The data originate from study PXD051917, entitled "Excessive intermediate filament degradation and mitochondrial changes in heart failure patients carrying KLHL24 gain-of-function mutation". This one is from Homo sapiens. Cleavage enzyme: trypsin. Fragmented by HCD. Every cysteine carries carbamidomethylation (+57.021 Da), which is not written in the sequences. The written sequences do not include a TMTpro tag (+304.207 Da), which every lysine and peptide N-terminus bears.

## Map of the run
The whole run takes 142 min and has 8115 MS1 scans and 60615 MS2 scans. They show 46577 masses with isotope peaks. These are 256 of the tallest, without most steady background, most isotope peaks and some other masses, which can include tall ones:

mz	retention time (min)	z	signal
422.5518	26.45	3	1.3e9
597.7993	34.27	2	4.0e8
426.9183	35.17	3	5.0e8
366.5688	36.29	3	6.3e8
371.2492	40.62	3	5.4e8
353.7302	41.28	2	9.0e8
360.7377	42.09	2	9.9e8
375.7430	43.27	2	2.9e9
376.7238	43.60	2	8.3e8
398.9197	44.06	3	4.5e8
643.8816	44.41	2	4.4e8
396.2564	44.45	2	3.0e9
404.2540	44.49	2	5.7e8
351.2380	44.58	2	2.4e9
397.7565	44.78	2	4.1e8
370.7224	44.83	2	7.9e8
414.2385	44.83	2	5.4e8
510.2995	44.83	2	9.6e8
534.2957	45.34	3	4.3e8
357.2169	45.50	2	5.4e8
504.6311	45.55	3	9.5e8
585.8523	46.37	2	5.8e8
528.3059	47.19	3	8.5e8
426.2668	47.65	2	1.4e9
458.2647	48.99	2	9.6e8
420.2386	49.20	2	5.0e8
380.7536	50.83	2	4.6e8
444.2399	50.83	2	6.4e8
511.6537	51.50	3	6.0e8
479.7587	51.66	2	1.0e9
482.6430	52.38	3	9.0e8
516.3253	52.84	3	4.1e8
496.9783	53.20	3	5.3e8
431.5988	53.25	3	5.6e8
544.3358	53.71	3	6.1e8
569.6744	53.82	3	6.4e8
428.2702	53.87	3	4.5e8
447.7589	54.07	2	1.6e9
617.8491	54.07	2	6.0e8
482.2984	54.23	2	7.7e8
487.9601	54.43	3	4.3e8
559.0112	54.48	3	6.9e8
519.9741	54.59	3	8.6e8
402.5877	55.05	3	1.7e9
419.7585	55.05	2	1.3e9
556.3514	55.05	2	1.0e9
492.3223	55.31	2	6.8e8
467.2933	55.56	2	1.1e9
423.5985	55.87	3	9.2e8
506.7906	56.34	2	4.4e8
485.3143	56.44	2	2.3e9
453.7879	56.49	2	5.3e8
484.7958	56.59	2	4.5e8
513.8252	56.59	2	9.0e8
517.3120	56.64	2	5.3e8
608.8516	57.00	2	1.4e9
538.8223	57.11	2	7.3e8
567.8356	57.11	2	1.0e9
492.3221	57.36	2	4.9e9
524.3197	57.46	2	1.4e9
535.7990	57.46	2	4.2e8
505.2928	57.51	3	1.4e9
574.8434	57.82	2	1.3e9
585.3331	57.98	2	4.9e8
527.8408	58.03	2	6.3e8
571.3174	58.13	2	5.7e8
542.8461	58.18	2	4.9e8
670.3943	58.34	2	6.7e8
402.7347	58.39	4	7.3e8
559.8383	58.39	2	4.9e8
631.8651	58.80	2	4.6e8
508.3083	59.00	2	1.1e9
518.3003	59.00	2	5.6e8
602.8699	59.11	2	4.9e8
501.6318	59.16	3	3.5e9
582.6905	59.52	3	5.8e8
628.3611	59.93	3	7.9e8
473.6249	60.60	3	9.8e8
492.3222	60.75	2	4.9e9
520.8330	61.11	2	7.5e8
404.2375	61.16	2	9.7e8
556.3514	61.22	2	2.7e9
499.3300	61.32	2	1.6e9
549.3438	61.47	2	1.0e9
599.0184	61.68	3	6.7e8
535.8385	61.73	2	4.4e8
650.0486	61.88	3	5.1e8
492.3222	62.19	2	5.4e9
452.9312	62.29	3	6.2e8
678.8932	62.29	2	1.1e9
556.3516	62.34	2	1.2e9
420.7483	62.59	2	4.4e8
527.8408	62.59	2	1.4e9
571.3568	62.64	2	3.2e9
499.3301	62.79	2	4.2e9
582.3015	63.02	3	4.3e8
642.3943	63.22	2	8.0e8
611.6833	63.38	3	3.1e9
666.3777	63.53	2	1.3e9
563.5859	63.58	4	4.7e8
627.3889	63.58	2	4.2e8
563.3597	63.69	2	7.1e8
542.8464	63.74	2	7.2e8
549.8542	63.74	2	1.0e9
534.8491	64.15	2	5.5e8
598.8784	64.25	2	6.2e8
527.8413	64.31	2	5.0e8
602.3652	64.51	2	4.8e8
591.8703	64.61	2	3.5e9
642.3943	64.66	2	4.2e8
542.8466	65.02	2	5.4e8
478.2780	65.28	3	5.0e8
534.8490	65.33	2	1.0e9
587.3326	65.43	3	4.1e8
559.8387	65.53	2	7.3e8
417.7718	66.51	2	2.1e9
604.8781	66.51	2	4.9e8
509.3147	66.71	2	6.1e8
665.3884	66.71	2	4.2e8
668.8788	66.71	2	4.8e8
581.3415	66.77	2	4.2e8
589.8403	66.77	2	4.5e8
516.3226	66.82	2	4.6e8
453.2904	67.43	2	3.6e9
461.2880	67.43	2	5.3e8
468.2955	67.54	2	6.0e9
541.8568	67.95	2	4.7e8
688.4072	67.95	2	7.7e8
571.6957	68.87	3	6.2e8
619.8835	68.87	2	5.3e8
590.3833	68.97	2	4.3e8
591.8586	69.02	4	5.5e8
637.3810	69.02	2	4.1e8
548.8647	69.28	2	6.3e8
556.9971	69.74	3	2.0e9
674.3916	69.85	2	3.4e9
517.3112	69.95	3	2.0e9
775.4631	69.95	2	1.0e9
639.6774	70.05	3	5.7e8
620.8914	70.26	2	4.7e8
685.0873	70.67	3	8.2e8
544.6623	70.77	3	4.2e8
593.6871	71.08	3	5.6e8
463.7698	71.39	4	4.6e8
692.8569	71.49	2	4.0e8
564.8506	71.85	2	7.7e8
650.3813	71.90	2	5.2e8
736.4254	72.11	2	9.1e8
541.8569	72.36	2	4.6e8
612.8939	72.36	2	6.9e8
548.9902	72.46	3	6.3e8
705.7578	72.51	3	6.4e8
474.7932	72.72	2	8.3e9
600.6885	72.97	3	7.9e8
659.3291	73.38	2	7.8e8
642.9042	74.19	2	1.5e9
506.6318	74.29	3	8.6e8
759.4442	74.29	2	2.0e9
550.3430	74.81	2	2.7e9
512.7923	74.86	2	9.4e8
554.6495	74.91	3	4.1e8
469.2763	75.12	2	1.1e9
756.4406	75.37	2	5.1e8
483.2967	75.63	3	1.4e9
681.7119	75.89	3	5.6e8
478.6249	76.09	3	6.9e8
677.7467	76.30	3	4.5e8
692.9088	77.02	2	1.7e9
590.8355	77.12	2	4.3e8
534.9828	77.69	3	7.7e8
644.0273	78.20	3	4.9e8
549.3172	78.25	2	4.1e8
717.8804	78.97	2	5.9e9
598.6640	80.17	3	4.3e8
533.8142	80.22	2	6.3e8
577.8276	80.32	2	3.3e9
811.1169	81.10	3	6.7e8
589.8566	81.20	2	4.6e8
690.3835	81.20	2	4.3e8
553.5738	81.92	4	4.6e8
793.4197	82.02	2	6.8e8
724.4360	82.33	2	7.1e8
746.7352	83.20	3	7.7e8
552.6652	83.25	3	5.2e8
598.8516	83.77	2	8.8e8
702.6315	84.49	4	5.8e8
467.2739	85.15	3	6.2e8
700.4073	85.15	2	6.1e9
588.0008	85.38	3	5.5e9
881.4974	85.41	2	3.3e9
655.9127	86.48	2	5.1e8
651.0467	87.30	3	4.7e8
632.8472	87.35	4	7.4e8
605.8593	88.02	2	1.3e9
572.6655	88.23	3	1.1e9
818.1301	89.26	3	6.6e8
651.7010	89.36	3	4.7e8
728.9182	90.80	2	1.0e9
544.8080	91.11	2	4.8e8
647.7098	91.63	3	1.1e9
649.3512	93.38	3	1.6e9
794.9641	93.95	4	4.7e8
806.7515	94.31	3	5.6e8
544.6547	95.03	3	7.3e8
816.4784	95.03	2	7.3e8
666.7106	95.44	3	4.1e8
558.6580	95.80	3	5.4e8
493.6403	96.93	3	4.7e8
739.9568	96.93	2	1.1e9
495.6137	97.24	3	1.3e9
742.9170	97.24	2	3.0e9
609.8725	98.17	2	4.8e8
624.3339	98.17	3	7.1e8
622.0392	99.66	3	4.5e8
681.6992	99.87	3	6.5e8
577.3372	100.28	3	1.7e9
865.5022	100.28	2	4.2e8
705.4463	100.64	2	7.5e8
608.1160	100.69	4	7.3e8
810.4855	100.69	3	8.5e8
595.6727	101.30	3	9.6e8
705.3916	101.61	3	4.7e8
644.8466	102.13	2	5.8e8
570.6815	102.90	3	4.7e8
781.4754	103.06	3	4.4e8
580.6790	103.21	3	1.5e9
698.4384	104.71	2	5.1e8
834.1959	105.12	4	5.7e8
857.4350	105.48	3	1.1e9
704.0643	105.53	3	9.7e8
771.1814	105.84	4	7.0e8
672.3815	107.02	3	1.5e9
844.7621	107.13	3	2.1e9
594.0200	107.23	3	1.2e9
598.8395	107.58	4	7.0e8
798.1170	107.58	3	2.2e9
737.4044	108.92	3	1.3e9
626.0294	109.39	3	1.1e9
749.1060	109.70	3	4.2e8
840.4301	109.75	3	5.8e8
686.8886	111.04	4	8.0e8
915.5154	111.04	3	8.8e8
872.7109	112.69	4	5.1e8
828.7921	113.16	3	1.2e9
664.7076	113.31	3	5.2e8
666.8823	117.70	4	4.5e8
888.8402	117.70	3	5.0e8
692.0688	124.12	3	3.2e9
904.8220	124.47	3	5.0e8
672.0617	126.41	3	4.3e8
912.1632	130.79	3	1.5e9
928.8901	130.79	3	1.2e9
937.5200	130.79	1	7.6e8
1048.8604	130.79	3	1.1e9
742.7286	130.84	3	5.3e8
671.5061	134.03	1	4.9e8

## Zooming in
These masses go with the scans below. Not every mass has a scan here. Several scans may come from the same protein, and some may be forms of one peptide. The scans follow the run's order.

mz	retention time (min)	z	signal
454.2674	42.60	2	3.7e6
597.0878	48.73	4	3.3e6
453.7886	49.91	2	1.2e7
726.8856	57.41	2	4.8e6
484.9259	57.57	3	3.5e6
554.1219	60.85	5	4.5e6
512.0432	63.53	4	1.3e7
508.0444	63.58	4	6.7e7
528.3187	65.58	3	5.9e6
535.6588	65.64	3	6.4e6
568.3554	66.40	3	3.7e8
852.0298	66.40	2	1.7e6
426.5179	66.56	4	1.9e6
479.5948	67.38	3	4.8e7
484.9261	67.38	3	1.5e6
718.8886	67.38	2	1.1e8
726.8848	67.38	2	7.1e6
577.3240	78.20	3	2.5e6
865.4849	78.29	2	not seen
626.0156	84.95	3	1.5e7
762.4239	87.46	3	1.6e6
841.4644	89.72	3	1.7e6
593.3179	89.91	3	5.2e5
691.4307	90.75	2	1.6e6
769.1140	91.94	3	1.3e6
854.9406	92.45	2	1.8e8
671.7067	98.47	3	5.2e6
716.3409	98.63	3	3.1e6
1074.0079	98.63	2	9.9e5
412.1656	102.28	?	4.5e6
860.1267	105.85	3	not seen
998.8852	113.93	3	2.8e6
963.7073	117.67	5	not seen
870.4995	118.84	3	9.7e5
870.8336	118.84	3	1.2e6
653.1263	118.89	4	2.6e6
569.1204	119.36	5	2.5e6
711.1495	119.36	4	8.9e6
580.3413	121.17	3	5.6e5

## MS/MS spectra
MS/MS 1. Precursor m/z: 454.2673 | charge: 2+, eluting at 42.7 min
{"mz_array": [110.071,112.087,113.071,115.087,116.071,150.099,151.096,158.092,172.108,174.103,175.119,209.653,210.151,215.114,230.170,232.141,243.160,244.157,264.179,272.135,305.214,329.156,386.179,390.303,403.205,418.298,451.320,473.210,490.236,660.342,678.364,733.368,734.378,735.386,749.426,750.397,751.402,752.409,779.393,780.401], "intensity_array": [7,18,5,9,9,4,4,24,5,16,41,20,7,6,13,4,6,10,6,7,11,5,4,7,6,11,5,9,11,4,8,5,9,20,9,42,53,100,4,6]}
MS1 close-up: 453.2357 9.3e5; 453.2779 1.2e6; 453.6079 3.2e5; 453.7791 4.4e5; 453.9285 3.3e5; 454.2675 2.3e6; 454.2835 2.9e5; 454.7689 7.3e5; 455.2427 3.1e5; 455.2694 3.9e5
Sequence: LSGGGGR
How sure: very strong, 98%
Could also be: none found
From: SHC-transforming protein 1 (SHC1, P29353)
Peak annotations: 112.09 R-NH3 immonium; 158.09 y1-NH3; 175.12 y1; 215.11 y2-NH3; 232.14 y2; 272.14 y3-NH3; 305.21 cleaved tag; 329.16 y4-NH3; 386.18 y5-NH3; 390.30 a1; 403.21 y5; 418.30 b1; 473.21 y6-NH3; 490.24 y6

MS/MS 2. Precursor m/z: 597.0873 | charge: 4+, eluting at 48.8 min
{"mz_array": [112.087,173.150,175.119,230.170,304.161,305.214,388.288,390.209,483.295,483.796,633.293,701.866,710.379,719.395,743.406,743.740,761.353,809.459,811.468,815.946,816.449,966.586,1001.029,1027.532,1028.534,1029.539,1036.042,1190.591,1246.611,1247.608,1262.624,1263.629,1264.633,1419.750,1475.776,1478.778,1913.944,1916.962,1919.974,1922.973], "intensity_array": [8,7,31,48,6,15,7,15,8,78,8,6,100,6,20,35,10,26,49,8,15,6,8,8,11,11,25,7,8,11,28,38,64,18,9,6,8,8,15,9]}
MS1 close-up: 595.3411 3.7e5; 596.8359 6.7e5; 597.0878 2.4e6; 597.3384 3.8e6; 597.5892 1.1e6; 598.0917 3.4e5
Sequence: KNDPEKQNENTR
How sure: strong, 90%
Could also be: none found
From: Protein SCAF11 (SCAF11, Q99590)
Peak annotations: 112.09 R-NH3 immonium; 175.12 y1; 305.21 cleaved tag; 390.21 y3; 483.80 b3++; 633.29 y5; 701.87 y9-NH3++; 710.38 y9++; 761.35 y6; 966.59 b3; 1419.75 y9

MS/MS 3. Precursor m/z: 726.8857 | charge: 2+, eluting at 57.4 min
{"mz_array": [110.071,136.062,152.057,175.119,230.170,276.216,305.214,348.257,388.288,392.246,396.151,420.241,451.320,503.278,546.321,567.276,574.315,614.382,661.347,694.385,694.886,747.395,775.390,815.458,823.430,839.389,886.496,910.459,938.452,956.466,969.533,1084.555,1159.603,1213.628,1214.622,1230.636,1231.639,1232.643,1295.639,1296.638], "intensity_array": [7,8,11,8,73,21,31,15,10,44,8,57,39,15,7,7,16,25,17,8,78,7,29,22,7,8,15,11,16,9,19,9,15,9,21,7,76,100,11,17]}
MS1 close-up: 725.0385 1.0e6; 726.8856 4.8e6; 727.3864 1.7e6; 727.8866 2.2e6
Sequence: DM[Oxidation]ASNYK
How sure: very strong, 99%
Could also be: none found
From: Myoglobin (MB, P02144)
Peak annotations: 305.21 cleaved tag; 392.25 a1; 420.24 b1; 451.32 y1; 503.28 b2-CH4SO; 567.28 b2; 574.32 b3-CH4SO; 614.38 y2; 661.35 b4-CH4SO; 694.89 p-CH4SO++; 775.39 b5-CH4SO; 815.46 y4; 839.39 b5; 886.50 y5; 938.45 b6-CH4SO; 969.53 y6-CH4SO

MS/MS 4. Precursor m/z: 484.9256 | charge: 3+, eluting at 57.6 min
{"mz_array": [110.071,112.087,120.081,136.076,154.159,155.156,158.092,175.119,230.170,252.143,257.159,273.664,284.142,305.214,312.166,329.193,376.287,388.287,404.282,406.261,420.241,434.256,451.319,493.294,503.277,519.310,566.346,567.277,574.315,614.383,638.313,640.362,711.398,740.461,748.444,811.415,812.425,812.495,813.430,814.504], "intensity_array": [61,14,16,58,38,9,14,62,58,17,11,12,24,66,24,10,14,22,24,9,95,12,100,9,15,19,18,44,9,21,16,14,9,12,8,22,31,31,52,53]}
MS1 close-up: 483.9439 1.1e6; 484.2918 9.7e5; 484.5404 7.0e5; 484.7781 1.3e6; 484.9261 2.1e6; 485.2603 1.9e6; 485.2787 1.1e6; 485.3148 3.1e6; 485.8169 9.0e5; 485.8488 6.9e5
The same neutral mass as scan 3, in a different charge state and at about the same time. Shared peaks include scan 3's b1, b2, y1 and y2.
Sequence: DM[Oxidation]ASNYK
How sure: very strong, 99%
Could also be: none found
From: Myoglobin (MB, P02144)
Peak annotations: 136.08 Y immonium; 305.21 cleaved tag; 420.24 b1; 451.32 y1; 503.28 b2-CH4SO; 567.28 b2; 574.32 b3-CH4SO; 614.38 y2; 638.31 b3; 711.40 y3-NH3

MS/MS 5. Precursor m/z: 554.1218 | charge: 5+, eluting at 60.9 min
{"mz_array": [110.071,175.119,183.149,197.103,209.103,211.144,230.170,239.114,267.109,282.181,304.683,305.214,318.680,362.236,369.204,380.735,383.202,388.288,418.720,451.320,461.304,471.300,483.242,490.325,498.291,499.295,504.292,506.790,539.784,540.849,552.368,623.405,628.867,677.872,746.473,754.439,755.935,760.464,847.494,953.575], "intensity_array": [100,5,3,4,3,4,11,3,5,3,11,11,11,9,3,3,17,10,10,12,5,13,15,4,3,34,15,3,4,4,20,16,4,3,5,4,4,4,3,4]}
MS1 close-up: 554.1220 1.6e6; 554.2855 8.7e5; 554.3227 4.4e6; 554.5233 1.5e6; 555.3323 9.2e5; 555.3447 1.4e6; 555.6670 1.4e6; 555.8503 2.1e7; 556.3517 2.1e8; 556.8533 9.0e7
Sequence: GHHEAEIKPLAQSHATK
How sure: moderate, 65%
Could also be: GHHEAELKPLAQSHATK (very weak, 35%)
Mass alone cannot separate the I and L versions.
From: Myoglobin (MB, P02144)
Peak annotations (first sequence): 110.07 H immonium; 183.15 internal PL-CO; 209.10 internal HA; 211.14 internal PL; 239.11 internal HE-CO; 267.11 internal HE; 282.18 internal PLA; 305.21 cleaved tag; 318.68 b3++; 362.24 b1; 380.74 y4++; 383.20 b4++; 418.72 b5++; 451.32 y1; 471.30 a2; 483.24 b6++; 499.30 b2; 504.29 b8+++; 539.78 b7++; 552.37 y2; 623.41 y3; 628.87 y9++; 746.47 internal AEIK; 755.94 b8++; 760.46 y4; 847.49 y5

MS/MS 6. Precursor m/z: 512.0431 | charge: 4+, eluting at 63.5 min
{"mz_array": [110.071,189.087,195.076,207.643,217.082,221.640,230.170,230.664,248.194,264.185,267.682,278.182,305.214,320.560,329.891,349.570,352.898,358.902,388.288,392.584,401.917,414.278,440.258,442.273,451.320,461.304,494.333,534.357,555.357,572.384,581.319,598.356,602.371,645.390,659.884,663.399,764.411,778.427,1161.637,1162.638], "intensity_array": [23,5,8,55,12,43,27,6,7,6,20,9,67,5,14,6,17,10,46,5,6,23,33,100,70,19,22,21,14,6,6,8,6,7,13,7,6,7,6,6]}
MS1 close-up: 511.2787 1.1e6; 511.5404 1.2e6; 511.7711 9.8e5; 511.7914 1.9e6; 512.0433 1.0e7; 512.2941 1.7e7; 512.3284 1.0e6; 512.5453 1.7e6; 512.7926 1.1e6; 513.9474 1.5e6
Sequence: HLKSEDEM[Oxidation]K
How sure: very strong, 99%
Could also be: none found
From: Myoglobin (MB, P02144)
Peak annotations: 110.07 H immonium; 189.09 internal SE-CO; 217.08 internal SE; 221.64 b1++; 278.18 b2++; 305.21 cleaved tag; 329.89 b3+++; 358.90 b4+++; 401.92 b5+++; 414.28 a1; 440.26 b6+++; 442.27 b1; 451.32 y1; 494.33 b3++; 534.36 y2-CH4SO; 555.36 b2; 598.36 y2; 602.37 b5++; 659.88 b6++; 663.40 y3-CH4SO; 764.41 internal KSED; 778.43 y4-CH4SO

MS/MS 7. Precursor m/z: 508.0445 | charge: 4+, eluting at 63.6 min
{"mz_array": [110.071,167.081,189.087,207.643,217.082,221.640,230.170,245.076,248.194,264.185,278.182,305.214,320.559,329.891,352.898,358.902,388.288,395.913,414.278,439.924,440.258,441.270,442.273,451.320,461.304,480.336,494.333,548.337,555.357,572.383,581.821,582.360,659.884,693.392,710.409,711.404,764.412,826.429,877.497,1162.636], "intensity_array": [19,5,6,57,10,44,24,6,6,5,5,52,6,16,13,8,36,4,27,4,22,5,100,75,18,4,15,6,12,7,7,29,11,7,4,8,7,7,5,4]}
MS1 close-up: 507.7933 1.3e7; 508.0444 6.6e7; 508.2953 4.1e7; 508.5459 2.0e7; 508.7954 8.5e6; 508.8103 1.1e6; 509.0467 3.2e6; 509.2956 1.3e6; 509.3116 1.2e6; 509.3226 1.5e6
Compared with scan 6, this peptide measures about 15.99 Da lighter. Shared peaks include scan 6's b2, b2++, b3++, b3+++, b4+++, b6++, b6+++ and y1. Shifted by that mass: that scan's y2 to 582.36.
Sequence: HLKSEDEMK
How sure: very strong, 99%
Could also be: none found
From: Myoglobin (MB, P02144)
Peak annotations: 110.07 H immonium; 189.09 internal SE-CO; 217.08 internal SE; 221.64 b1++; 245.08 internal ED; 278.18 b2++; 305.21 cleaved tag; 329.89 b3+++; 358.90 b4+++; 414.28 a1; 440.26 b6+++; 442.27 b1; 451.32 y1; 494.33 b3++; 555.36 b2; 582.36 y2; 659.88 b6++; 693.39 y3-H2O; 711.40 y3; 764.41 internal KSED; 826.43 y4

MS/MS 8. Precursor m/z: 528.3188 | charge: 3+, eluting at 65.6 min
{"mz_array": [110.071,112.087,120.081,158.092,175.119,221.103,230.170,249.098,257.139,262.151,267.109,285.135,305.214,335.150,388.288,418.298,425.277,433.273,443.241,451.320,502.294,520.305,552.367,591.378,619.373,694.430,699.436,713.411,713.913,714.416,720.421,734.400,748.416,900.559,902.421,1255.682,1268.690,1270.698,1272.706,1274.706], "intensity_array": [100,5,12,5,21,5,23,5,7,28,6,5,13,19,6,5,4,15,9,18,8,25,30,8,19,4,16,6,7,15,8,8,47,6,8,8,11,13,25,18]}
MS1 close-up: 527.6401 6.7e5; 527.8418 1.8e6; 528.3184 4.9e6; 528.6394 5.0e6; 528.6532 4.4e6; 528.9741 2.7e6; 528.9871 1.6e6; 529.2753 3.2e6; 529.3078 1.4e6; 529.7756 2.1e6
Sequence: LSNDEIKR
How sure: strong, 90%
Could also be: none found
From: Disheveled-associated activator of morphogenesis 1 (DAAM1, Q9Y4D1)
Peak annotations: 112.09 R-NH3 immonium; 158.09 y1-NH3; 175.12 y1; 305.21 cleaved tag; 418.30 b1; 425.28 y4++; 591.38 a3; 619.37 b3; 734.40 b4

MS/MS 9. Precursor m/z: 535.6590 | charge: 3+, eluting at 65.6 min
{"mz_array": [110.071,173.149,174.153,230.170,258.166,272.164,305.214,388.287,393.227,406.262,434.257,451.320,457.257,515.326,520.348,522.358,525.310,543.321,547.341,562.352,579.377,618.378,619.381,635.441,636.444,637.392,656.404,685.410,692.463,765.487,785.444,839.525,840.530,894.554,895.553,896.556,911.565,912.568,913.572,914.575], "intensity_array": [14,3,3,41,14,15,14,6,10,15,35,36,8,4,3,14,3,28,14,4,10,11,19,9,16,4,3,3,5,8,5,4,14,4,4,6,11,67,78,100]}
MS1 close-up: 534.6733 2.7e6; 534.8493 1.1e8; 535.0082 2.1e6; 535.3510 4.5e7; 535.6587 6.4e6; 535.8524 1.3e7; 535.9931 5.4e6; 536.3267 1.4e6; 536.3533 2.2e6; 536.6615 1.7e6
Sequence: THIEQIQK
How sure: very strong, 99%
Could also be: none found
From: Protein SCAF11 (SCAF11, Q99590)
Peak annotations: 110.07 H immonium; 272.16 b2++; 305.21 cleaved tag; 393.23 b4++; 406.26 b1; 451.32 y1; 457.26 b5++; 515.33 a2; 525.31 b2-H2O; 543.32 b2; 562.35 y2-NH3; 579.38 y2; 656.40 b3; 692.46 y3; 785.44 b4

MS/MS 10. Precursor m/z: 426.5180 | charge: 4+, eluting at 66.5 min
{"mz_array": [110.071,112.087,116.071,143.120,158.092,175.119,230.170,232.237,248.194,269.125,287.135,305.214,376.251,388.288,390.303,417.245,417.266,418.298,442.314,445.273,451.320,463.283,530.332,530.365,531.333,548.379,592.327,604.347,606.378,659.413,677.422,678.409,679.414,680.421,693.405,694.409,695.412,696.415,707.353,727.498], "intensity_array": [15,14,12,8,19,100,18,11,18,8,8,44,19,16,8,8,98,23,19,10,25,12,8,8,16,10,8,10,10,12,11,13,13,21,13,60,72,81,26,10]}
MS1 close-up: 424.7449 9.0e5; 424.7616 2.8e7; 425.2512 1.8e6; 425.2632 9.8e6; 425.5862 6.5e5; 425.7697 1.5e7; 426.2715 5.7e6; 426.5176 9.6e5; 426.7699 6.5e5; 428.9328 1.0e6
Sequence: ASEDLKK
How sure: strong, 90%
Could also be: none found
From: Myoglobin (MB, P02144)
Peak annotations: 305.21 cleaved tag; 376.25 b1; 442.31 y2++; 445.27 b2-H2O; 451.32 y1; 463.28 b2; 592.33 b3; 707.35 b4

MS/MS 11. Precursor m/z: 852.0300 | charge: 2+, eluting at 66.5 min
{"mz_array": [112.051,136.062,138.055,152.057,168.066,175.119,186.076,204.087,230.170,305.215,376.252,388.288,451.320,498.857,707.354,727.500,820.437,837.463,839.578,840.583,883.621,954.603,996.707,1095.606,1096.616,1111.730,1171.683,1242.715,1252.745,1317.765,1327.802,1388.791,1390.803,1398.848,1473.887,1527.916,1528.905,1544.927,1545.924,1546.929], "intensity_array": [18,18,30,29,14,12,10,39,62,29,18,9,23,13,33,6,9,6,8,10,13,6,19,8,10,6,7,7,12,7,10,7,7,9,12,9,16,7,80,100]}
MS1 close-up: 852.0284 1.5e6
The same neutral mass as scan 10, in a different charge state and at about the same time. The peaks in common include that scan's b1, b4 and y1.
Sequence: ASEDLKK
How sure: very strong, 99%
Could also be: none found
From: Myoglobin (MB, P02144)
Peak annotations: 305.22 cleaved tag; 376.25 b1; 451.32 y1; 707.35 b4; 820.44 b5; 883.62 y2; 996.71 y3; 1111.73 y4; 1252.75 b6; 1327.80 y6

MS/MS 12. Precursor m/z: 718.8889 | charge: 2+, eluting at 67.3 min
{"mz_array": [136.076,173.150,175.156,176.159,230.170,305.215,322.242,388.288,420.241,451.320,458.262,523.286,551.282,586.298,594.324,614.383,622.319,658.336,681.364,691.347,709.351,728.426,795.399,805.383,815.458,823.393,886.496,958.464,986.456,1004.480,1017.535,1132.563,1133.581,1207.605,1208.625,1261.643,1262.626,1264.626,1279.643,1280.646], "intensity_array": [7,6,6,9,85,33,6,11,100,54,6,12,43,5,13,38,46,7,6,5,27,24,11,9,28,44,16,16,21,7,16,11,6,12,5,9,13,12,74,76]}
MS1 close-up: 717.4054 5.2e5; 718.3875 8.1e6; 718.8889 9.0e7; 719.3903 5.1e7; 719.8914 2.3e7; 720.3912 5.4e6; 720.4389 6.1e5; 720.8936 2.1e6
Against scan 4, this peptide measures about 15.99 Da lighter. Shared peaks include that scan's b1, y1 and y2. Shifted by that mass: that scan's b2 to 551.28, b3 to 622.32.
Sequence: DMASNYK
How sure: very strong, 99%
Could also be: none found
From: Myoglobin (MB, P02144)
Peak annotations: 136.08 Y immonium; 305.22 cleaved tag; 420.24 b1; 451.32 y1; 523.29 a2; 551.28 b2; 594.32 a3; 614.38 y2; 622.32 b3; 691.35 b4-H2O; 709.35 b4; 728.43 y3; 795.40 a5; 805.38 b5-H2O; 815.46 y4; 823.39 b5; 886.50 y5; 958.46 a6; 986.46 b6; 1017.54 y6

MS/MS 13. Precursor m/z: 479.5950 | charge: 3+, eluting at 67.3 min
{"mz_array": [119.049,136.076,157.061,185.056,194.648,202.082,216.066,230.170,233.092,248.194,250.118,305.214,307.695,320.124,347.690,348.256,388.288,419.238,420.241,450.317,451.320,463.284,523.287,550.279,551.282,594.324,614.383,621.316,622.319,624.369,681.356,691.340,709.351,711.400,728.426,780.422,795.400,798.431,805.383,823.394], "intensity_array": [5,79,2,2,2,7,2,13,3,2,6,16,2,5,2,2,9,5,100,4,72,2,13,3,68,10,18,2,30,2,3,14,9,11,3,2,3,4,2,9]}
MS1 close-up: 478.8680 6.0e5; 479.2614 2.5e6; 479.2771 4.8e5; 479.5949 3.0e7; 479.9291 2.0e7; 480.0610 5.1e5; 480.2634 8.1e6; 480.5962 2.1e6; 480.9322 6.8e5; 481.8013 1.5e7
Same neutral mass as scan 12, in a different charge state and at about the same time. Shared peaks include scan 12's b1, b2, b3, b4, b5, y1, y2 and y3.
Sequence: DMASNYK
How sure: very strong, 99%
Could also be: none found
From: Myoglobin (MB, P02144)
Peak annotations: 136.08 Y immonium; 202.08 internal SN; 305.21 cleaved tag; 307.70 y2++; 420.24 b1; 451.32 y1; 523.29 a2; 551.28 b2; 594.32 a3; 614.38 y2; 622.32 b3; 681.36 a4; 691.34 b4-H2O; 709.35 b4; 711.40 y3-NH3; 728.43 y3; 795.40 a5; 798.43 y4-NH3; 805.38 b5-H2O; 823.39 b5

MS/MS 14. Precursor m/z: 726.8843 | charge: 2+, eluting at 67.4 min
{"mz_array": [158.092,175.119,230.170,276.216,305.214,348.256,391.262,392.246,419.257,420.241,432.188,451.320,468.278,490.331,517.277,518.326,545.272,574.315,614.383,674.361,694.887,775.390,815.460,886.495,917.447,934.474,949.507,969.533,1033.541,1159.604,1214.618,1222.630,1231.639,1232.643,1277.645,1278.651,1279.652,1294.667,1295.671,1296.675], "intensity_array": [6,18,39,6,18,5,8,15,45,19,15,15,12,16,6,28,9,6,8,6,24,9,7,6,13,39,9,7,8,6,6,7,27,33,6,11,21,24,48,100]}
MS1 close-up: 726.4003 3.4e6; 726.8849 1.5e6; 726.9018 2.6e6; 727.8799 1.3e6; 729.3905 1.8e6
The same neutral mass as scan 4, in a different charge state, but 10 min later. Shared peaks include that scan's b1, y1 and y2.
Sequence: DM[Oxidation]ASNYK
How sure: strong, 90%
Could also be: none found
From: Myoglobin (MB, P02144)
Peak annotations: 305.21 cleaved tag; 392.25 a1; 420.24 b1; 451.32 y1; 574.32 b3-CH4SO; 614.38 y2; 694.89 p-CH4SO++; 775.39 b5-CH4SO; 815.46 y4; 886.50 y5; 969.53 y6-CH4SO
Probably mixed in: NVPYGNIQSR [z=2] - 175.12 y1; 518.33 b2; 674.36 y6; 934.47 y8; 949.51 b6; 1033.54 y9

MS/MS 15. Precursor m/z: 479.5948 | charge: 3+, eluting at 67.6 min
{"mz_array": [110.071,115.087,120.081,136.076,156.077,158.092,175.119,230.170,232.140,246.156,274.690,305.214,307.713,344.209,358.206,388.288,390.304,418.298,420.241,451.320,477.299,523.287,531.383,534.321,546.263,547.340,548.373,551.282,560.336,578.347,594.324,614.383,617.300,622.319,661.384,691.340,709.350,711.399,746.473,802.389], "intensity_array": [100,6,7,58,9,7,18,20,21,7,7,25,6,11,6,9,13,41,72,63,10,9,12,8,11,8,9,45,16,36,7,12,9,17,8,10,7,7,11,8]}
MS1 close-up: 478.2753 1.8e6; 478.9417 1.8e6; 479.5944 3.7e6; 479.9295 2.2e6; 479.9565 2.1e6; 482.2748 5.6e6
Same precursor as scan 13 and at about the same time. The peaks in common include that scan's b1, b2, b3, b4, y1 and y2.
Sequence: DMASNYK
How sure: very strong, 99%
Could also be: none found
From: Myoglobin (MB, P02144)
Peak annotations: 136.08 Y immonium; 305.21 cleaved tag; 420.24 b1; 451.32 y1; 523.29 a2; 551.28 b2; 594.32 a3; 614.38 y2; 622.32 b3; 691.34 b4-H2O; 709.35 b4; 711.40 y3-NH3

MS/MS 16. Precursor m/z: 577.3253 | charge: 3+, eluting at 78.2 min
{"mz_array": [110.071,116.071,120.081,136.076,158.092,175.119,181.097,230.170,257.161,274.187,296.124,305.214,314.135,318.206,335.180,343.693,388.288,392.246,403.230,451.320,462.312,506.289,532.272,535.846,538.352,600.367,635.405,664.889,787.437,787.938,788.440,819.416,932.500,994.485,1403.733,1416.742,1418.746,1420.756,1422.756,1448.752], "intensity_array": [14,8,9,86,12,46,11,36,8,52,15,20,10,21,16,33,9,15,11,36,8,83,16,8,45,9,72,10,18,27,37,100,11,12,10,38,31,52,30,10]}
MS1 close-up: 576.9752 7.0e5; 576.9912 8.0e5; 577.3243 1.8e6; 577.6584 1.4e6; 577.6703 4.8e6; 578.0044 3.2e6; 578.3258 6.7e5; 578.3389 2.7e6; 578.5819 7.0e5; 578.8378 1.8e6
Sequence: SNPTDIYPSK
How sure: very strong, 99%
Could also be: none found
From: Tuberin (TSC2, P49815)
Peak annotations: 136.08 Y immonium; 296.12 internal PTD-H2O; 305.21 cleaved tag; 314.14 internal PTD; 318.21 y3++; 392.25 b1; 451.32 y1; 506.29 b2; 538.35 y2; 635.41 y3; 819.42 b5; 932.50 b6

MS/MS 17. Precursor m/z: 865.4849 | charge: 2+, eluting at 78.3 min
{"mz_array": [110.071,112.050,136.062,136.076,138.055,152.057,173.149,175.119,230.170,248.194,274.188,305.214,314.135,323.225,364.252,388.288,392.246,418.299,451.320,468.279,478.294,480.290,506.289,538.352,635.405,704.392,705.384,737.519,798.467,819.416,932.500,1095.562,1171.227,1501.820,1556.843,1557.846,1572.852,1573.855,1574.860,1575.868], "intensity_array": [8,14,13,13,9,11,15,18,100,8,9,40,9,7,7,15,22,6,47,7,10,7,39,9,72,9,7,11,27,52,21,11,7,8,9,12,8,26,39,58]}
Same neutral mass as scan 16, at another charge and at about the same time. The peaks in common include that scan's b1, b2, b5, b6, y1, y2 and y3.
Sequence: SNPTDIYPSK
How sure: very strong, 99%
Could also be: none found
From: Tuberin (TSC2, P49815)
Peak annotations: 136.08 Y immonium; 305.21 cleaved tag; 314.14 internal PTD; 364.25 a1; 392.25 b1; 451.32 y1; 478.29 a2; 506.29 b2; 538.35 y2; 635.41 y3; 704.39 b4; 798.47 y4; 819.42 b5; 932.50 b6; 1095.56 b7

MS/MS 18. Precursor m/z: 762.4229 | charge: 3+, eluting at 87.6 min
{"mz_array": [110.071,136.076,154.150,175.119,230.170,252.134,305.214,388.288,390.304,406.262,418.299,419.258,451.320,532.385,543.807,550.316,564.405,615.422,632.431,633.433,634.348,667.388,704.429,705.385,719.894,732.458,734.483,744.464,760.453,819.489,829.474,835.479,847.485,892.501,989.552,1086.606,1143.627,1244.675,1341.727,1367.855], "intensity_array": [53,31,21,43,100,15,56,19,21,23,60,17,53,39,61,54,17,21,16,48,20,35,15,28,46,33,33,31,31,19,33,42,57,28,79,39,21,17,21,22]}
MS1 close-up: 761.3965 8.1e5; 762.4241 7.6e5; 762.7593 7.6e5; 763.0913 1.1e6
Sequence: TSGPLSPPTGPPGPAPAGPAVR
How sure: very strong, 99%
Could also be: none found
From: Tuberin (TSC2, P49815)
Peak annotations: 175.12 y1; 252.13 internal GPP; 305.21 cleaved tag; 406.26 b1; 543.81 y12++; 550.32 b3; 667.39 y7; 719.89 y16++; 732.46 a5; 760.45 b5; 819.49 a6; 829.47 b6-H2O; 835.48 y9; 847.49 b6; 892.50 y10; 989.55 y11; 1086.61 y12; 1143.63 y13; 1244.68 y14; 1341.73 y15

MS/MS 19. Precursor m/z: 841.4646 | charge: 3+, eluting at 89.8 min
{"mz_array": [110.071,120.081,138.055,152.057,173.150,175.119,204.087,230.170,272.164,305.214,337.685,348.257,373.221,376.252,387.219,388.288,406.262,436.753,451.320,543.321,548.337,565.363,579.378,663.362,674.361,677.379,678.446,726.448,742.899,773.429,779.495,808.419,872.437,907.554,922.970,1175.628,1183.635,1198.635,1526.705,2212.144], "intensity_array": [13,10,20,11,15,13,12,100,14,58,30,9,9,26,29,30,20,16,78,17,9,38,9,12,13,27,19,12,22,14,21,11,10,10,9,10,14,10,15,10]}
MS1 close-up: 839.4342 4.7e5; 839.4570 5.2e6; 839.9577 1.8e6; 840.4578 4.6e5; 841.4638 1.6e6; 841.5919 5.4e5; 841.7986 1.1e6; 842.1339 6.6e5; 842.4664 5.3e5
Sequence: TQEKEEMMQTLNK
How sure: very strong, 99%
Could also be: none found
From: Disheveled-associated activator of morphogenesis 1 (DAAM1, Q9Y4D1)
Peak annotations: 305.21 cleaved tag; 406.26 b1; 451.32 y1; 548.34 b4++; 565.36 y2; 663.36 b3; 677.38 b6++; 678.45 y3; 742.90 b7++; 779.50 y4; 808.42 b8++; 907.55 y5; 922.97 b10++

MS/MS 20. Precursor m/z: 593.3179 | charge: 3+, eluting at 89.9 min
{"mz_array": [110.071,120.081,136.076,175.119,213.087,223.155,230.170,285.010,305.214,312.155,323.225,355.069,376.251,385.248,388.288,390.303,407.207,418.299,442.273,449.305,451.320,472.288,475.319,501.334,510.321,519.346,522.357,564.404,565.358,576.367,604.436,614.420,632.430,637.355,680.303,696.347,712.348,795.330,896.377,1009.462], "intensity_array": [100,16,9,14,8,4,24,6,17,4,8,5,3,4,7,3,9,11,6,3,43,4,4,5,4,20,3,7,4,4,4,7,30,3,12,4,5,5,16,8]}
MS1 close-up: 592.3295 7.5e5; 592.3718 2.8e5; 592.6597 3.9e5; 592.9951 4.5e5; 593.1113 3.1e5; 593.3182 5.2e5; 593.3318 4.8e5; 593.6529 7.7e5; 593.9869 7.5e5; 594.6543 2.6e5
Sequence: ITLHITDASDMTR
How sure: very strong, 99%
Could also be: none found
From: Zinc finger protein ZPR1 (ZPR1, O75312)
Peak annotations: 110.07 H immonium; 175.12 y1; 305.21 cleaved tag; 385.25 b4++; 390.30 a1; 407.21 y3; 418.30 b1; 501.33 b2-H2O; 519.35 b2; 604.44 a3; 614.42 b3-H2O; 632.43 b3; 680.30 y6; 795.33 y7; 896.38 y8; 1009.46 y9

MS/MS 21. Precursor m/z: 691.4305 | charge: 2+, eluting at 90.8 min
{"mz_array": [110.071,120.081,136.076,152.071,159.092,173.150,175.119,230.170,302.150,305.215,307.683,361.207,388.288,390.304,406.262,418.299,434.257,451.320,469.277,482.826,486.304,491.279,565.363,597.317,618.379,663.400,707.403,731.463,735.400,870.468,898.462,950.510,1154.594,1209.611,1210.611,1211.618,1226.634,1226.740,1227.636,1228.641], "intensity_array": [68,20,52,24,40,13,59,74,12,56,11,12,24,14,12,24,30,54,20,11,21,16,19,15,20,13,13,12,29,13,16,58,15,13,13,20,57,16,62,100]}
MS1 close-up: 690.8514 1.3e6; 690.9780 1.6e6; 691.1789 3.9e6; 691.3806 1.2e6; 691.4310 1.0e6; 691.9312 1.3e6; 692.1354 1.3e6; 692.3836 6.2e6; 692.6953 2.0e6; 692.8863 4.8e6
Sequence: LAEIEAK
How sure: weak, 40%
Could also be: IAELAEK (very weak, 15%)
The evidence is split between these peptides.
Peak annotations (first sequence): 305.22 cleaved tag; 390.30 a1; 418.30 b1; 451.32 y1; 618.38 b3; 731.46 b4

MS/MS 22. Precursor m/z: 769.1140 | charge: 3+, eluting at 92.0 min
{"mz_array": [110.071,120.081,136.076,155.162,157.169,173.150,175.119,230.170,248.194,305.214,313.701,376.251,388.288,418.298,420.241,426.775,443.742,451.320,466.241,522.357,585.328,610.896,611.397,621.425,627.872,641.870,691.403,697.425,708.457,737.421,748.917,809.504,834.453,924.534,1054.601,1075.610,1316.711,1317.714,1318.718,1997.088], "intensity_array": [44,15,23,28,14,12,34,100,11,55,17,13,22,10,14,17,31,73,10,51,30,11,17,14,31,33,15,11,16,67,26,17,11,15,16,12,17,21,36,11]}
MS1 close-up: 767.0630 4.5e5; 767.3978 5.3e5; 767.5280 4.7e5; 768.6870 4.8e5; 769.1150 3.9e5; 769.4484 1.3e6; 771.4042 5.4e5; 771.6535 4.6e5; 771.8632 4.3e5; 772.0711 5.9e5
Sequence: KDMEGLVDTSVAK
How sure: very strong, 98%
Could also be: none found
From: Tuberin (TSC2, P49815)
Peak annotations: 305.21 cleaved tag; 426.78 b2++; 451.32 y1; 522.36 y2; 585.33 b5++; 621.43 y3; 641.87 b6++; 691.40 b7++; 708.46 y4; 748.92 b8++; 809.50 y5; 924.53 y6

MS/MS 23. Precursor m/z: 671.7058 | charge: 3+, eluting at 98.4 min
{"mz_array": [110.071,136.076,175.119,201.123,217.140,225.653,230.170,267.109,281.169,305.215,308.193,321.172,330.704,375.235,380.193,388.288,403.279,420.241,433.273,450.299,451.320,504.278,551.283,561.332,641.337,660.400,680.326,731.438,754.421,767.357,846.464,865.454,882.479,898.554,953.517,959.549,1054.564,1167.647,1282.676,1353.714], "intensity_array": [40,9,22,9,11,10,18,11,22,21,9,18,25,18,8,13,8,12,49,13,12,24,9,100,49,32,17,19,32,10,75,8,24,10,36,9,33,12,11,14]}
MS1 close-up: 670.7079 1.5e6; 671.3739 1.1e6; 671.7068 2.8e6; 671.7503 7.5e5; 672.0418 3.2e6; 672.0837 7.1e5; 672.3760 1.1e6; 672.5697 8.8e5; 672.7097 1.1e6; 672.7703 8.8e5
Sequence: QQVADLTAQLHELSR
How sure: very strong, 99%
Could also be: none found
From: Disheveled-associated activator of morphogenesis 1 (DAAM1, Q9Y4D1)
Peak annotations: 110.07 H immonium; 175.12 y1; 201.12 internal LS; 267.11 internal HE; 305.22 cleaved tag; 321.17 y5++; 375.24 y3; 380.19 internal LHE; 433.27 b1; 504.28 y4; 561.33 b2; 641.34 y5; 660.40 b3; 731.44 b4; 754.42 y6; 846.46 b5; 865.45 y7-NH3; 882.48 y7; 953.52 y8; 959.55 b6; 1054.56 y9; 1167.65 y10; 1282.68 y11; 1353.71 y12

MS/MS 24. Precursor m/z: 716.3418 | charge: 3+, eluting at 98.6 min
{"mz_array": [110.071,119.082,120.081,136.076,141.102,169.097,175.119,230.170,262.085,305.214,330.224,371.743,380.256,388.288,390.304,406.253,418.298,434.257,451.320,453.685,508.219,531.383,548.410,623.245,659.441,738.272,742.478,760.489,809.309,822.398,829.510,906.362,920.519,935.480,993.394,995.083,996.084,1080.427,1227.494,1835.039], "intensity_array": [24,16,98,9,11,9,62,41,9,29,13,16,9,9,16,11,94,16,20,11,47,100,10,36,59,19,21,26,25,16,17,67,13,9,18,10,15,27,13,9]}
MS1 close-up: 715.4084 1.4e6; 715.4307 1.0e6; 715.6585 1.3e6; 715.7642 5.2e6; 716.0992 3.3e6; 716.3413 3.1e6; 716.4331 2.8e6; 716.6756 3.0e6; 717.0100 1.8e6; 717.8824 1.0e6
Sequence: LLQTCFSSPADDSMDR
How sure: very strong, 99%
Could also be: none found
From: Hsp70-binding protein 1 (HSPBP1, Q9NZL4)
Peak annotations: 120.08 F immonium; 141.10 internal PA-CO; 169.10 internal PA; 175.12 y1; 262.09 internal TC; 305.21 cleaved tag; 390.30 a1; 418.30 b1; 453.69 y8++; 508.22 y4; 531.38 b2; 623.25 y5; 659.44 b3; 738.27 y6; 742.48 b4-H2O; 760.49 b4; 809.31 y7; 906.36 y8; 920.52 b5; 993.39 y9; 1080.43 y10; 1227.49 y11

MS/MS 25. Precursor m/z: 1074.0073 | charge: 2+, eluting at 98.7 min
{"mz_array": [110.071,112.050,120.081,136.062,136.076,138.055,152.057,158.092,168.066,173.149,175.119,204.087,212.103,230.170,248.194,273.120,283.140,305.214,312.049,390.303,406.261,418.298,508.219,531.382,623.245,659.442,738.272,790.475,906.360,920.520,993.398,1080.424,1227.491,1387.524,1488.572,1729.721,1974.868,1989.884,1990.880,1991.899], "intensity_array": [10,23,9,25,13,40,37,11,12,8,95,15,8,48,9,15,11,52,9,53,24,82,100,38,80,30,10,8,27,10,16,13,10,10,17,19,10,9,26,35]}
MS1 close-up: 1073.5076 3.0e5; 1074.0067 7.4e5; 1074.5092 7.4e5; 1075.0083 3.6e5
Same neutral mass as scan 24, at another charge and at about the same time. The peaks in common include scan 24's y1, y4, y5, y6, y8, y9, y10 and y11.
Sequence: LLQTCFSSPADDSMDR
How sure: very strong, 99%
Could also be: none found
From: Hsp70-binding protein 1 (HSPBP1, Q9NZL4)
Peak annotations: 120.08 F immonium; 158.09 y1-NH3; 175.12 y1; 273.12 y2-NH3; 305.21 cleaved tag; 390.30 a1; 418.30 b1; 508.22 y4; 531.38 b2; 623.25 y5; 659.44 b3; 738.27 y6; 906.36 y8; 920.52 b5; 993.40 y9; 1080.42 y10; 1227.49 y11; 1387.52 y12; 1488.57 y13; 1729.72 y15

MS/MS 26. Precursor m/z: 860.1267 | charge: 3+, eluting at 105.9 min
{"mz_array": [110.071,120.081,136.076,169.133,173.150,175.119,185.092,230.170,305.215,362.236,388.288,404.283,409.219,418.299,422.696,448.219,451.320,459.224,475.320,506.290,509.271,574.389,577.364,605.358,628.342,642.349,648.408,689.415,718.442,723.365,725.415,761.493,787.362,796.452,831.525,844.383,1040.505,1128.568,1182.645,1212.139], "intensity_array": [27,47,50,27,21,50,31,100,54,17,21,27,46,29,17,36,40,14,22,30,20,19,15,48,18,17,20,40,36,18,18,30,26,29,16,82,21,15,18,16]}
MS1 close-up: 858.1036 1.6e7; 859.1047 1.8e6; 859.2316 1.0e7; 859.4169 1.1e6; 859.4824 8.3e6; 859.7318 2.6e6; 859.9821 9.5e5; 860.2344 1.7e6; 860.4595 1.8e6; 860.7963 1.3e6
Sequence: SNVLLSFDDTPEKDSFR
How sure: very strong, 99%
Could also be: none found
From: Tuberin (TSC2, P49815)
Peak annotations: 120.08 F immonium; 175.12 y1; 305.22 cleaved tag; 409.22 y3; 506.29 b2; 577.36 a3; 605.36 b3; 642.35 y8++; 718.44 b4; 831.53 b5; 1182.65 y7

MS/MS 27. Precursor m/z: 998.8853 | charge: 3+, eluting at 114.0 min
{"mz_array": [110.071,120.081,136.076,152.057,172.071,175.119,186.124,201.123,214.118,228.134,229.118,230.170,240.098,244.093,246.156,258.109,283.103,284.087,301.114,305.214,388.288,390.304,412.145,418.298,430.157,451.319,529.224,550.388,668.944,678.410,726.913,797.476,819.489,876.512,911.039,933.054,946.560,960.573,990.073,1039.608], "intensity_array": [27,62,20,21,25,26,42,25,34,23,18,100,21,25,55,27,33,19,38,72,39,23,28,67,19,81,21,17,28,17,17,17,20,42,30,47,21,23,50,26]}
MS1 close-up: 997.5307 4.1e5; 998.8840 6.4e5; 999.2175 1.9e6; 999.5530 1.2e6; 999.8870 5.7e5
Sequence: no confident match

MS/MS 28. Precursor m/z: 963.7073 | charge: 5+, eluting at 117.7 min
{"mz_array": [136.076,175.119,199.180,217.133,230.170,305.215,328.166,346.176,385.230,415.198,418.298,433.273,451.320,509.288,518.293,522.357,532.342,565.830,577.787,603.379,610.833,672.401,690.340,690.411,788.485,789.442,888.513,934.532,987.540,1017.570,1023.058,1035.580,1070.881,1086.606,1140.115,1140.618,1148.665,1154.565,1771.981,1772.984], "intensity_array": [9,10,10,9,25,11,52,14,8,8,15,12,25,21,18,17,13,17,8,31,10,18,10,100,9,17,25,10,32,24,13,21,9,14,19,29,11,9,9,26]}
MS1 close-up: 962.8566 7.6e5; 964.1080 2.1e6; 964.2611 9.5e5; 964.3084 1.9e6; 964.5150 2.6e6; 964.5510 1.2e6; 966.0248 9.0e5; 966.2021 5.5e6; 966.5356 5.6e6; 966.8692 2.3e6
Sequence: QVASPFTLIIDDPSGNSFVENPHAPQKDDALVITHYNR
How sure: strong, 90%
Could also be: none found
From: Zinc finger protein ZPR1 (ZPR1, O75312)
Peak annotations: 136.08 Y immonium; 175.12 y1; 305.22 cleaved tag; 328.17 internal PFT-H2O; 346.18 internal PFT; 433.27 b1; 532.34 b2; 603.38 b3; 672.40 b4-H2O; 690.41 b4; 934.53 b6; 987.54 y14++; 1017.57 b7-H2O; 1023.06 y15++; 1035.58 b7; 1070.88 y26+++; 1086.61 y9; 1140.12 y17++; 1140.62 y17++ 13C; 1148.67 b8

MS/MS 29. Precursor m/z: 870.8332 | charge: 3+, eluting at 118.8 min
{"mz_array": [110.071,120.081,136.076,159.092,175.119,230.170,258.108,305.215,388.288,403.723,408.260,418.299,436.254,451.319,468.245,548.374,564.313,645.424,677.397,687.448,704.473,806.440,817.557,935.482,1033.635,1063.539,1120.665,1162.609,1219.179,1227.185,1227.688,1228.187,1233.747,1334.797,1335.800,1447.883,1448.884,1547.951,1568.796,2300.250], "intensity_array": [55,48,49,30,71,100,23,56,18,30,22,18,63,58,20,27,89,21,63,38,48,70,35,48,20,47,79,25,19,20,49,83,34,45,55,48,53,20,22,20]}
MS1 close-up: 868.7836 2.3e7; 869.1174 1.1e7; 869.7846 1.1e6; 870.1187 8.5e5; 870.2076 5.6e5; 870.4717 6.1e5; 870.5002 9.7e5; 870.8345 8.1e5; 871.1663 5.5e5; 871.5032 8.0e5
Sequence: MQLEEQVLTISSEIPKR as its M+1 isotope
How sure: very strong, 99%
Could also be: none found
From: RAD50-interacting protein 1 (RINT1, Q6NUQ1)
Peak annotations: 175.12 y1; 258.11 internal EQ; 305.22 cleaved tag; 408.26 a1; 436.25 b1; 564.31 b2; 677.40 b3; 687.45 y3-NH3; 704.47 y3; 806.44 b4; 817.56 y4; 935.48 b5; 1033.64 y6; 1063.54 b6; 1120.67 y7; 1162.61 b7; 1233.75 y8; 1334.80 y9; 1335.80 y9 13C; 1447.88 y10; 1448.88 y10 13C

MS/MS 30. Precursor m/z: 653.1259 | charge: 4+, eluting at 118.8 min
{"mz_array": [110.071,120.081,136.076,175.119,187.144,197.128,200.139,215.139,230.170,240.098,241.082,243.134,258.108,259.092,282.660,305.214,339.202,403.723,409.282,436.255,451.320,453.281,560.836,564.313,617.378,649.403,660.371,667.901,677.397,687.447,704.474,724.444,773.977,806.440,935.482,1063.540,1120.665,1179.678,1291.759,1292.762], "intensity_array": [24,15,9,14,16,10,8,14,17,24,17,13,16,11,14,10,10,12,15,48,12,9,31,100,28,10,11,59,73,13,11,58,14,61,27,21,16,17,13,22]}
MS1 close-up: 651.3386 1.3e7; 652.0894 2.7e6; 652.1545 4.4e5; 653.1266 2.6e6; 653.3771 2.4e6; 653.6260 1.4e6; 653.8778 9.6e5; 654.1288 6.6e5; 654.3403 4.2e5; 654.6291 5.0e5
Sequence: MQLEEQVLTISSEIPKR
How sure: very strong, 99%
Could also be: none found
From: RAD50-interacting protein 1 (RINT1, Q6NUQ1)
Peak annotations: 175.12 y1; 187.14 internal LT-CO; 197.13 internal LT-H2O; 215.14 internal LT; 240.10 internal EQ-H2O; 241.08 internal EE-H2O; 243.13 internal LE; 258.11 internal EQ; 259.09 internal EE; 305.21 cleaved tag; 409.28 y4++; 436.26 b1; 560.84 y7++; 564.31 b2; 617.38 y8++; 649.40 a3; 660.37 b3-NH3; 667.90 y9++; 677.40 b3; 687.45 y3-NH3; 704.47 y3; 724.44 y10++; 773.98 y11++; 806.44 b4; 935.48 b5; 1063.54 b6; 1120.67 y7

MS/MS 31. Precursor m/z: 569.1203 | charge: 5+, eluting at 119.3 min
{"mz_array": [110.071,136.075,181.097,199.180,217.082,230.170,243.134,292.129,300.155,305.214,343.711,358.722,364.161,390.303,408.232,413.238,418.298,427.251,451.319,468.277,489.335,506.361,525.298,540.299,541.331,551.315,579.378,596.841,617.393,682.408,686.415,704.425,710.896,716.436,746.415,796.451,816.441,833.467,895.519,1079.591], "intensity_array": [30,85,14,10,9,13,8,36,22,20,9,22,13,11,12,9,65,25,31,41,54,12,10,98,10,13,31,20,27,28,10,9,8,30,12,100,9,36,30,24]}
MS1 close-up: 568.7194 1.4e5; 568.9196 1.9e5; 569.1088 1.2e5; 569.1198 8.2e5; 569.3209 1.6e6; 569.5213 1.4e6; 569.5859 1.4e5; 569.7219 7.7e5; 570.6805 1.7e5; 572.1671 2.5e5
Sequence: LAQSEYQLLADIIPEHHQK
How sure: very strong, 99%
Could also be: none found
From: Exocyst complex component 7 (EXOC7, Q9UPT5)
Peak annotations: 110.07 H immonium; 136.08 Y immonium; 217.08 internal SE; 292.13 internal YQ; 300.16 internal LAD; 305.21 cleaved tag; 358.72 y3++; 364.16 internal PEH; 390.30 a1; 413.24 internal LLAD; 418.30 b1; 427.25 y4++; 451.32 y1; 489.34 b2; 540.30 y6++; 579.38 y2; 596.84 y7++; 617.39 b3; 686.42 b4-H2O; 704.43 b4; 710.90 y9++; 716.44 y3; 746.42 y10++; 816.44 b5-NH3; 833.47 b5; 1079.59 y6

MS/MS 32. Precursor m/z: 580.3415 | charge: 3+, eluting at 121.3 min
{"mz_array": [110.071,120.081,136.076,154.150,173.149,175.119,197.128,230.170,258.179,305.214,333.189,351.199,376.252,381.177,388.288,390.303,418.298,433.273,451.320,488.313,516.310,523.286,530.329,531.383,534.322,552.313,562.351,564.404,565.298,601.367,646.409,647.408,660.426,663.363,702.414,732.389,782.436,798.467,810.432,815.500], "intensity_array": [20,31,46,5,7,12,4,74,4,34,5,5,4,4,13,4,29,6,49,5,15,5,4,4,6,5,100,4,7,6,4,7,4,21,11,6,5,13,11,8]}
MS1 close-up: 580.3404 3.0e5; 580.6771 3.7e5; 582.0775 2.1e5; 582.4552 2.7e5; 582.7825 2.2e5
Sequence: QTEFIITAEILR as its M+1 isotope
How sure: very strong, 99%
Could also be: none found
From: Tuberin (TSC2, P49815)
Peak annotations: 120.08 F immonium; 175.12 y1; 305.21 cleaved tag; 433.27 b1; 516.31 b2-H2O; 530.33 y4; 534.32 b2; 601.37 y5; 663.36 b3; 702.41 y6; 782.44 a4; 798.47 y7-NH3; 810.43 b4; 815.50 y7

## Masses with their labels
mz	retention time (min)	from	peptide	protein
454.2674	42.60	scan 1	LSGGGGR	SHC1
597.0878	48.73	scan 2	KNDPEKQNENTR	SCAF11
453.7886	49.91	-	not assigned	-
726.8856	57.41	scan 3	DM[Oxidation]ASNYK	MB
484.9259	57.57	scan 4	DM[Oxidation]ASNYK	MB
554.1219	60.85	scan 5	GHHEAEIKPLAQSHATK (I or L uncertain)	MB
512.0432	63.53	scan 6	HLKSEDEM[Oxidation]K	MB
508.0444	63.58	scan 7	HLKSEDEMK	MB
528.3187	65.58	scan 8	LSNDEIKR	DAAM1
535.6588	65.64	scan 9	THIEQIQK	SCAF11
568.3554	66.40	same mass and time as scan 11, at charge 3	ASEDLKK	MB
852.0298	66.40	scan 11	ASEDLKK	MB
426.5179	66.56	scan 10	ASEDLKK	MB
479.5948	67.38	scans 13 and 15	DMASNYK	MB
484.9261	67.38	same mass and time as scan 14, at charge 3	DM[Oxidation]ASNYK	MB
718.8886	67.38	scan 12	DMASNYK	MB
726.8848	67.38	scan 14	DM[Oxidation]ASNYK	MB
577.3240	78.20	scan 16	SNPTDIYPSK	TSC2
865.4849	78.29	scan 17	SNPTDIYPSK	TSC2
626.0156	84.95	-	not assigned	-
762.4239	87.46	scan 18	TSGPLSPPTGPPGPAPAGPAVR	TSC2
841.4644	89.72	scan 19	TQEKEEMMQTLNK	DAAM1
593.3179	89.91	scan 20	ITLHITDASDMTR	ZPR1
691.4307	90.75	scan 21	LAEIEAK (only a guess)	-
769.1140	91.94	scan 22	KDMEGLVDTSVAK	TSC2
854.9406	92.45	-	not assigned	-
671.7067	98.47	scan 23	QQVADLTAQLHELSR	DAAM1
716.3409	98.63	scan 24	LLQTCFSSPADDSMDR	HSPBP1
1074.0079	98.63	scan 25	LLQTCFSSPADDSMDR	HSPBP1
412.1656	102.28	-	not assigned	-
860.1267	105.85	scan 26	SNVLLSFDDTPEKDSFR	TSC2
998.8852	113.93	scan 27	not assigned	-
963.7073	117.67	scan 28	QVASPFTLIIDDPSGNSFVENPHAPQKDDALVITHYNR	ZPR1
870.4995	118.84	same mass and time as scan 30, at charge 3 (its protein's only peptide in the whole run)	MQLEEQVLTISSEIPKR	RINT1 (rests on one peptide)
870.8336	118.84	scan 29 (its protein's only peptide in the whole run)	MQLEEQVLTISSEIPKR as its M+1 isotope	RINT1 (rests on one peptide)
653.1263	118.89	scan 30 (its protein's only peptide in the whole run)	MQLEEQVLTISSEIPKR	RINT1 (rests on one peptide)
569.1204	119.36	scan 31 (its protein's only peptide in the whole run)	LAQSEYQLLADIIPEHHQK	EXOC7 (rests on one peptide)
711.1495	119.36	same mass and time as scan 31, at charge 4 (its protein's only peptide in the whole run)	LAQSEYQLLADIIPEHHQK	EXOC7 (rests on one peptide)
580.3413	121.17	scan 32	QTEFIITAEILR as its M+1 isotope	TSC2

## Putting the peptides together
- Scans 2 and 9: 2 peptides of Protein SCAF11 (SCAF11, Q99590). These scans cover residues 700-707 and 986-997 of its 1463 residues.
- Scans 3, 4, 5, 6, 7, 10, 11, 12, 13, 14 and 15: 4 peptides of Myoglobin (MB, P02144). These scans cover residues 49-64, 81-97 and 142-148 of its 154 residues.
- Scans 8, 19 and 23: 3 peptides of Disheveled-associated activator of morphogenesis 1 (DAAM1, Q9Y4D1). These scans cover residues 477-489, 506-520 and 705-712 of its 1078 residues.
- Scans 16, 17, 18, 22, 26 and 32: 5 peptides of Tuberin (TSC2, P49815). These scans cover residues 35-46, 659-680, 918-934, 1689-1701 and 1730-1739 of its 1807 residues.
- Scans 20 and 28: 2 peptides of Zinc finger protein ZPR1 (ZPR1, O75312). These scans cover residues 187-224 and 311-323 of its 459 residues.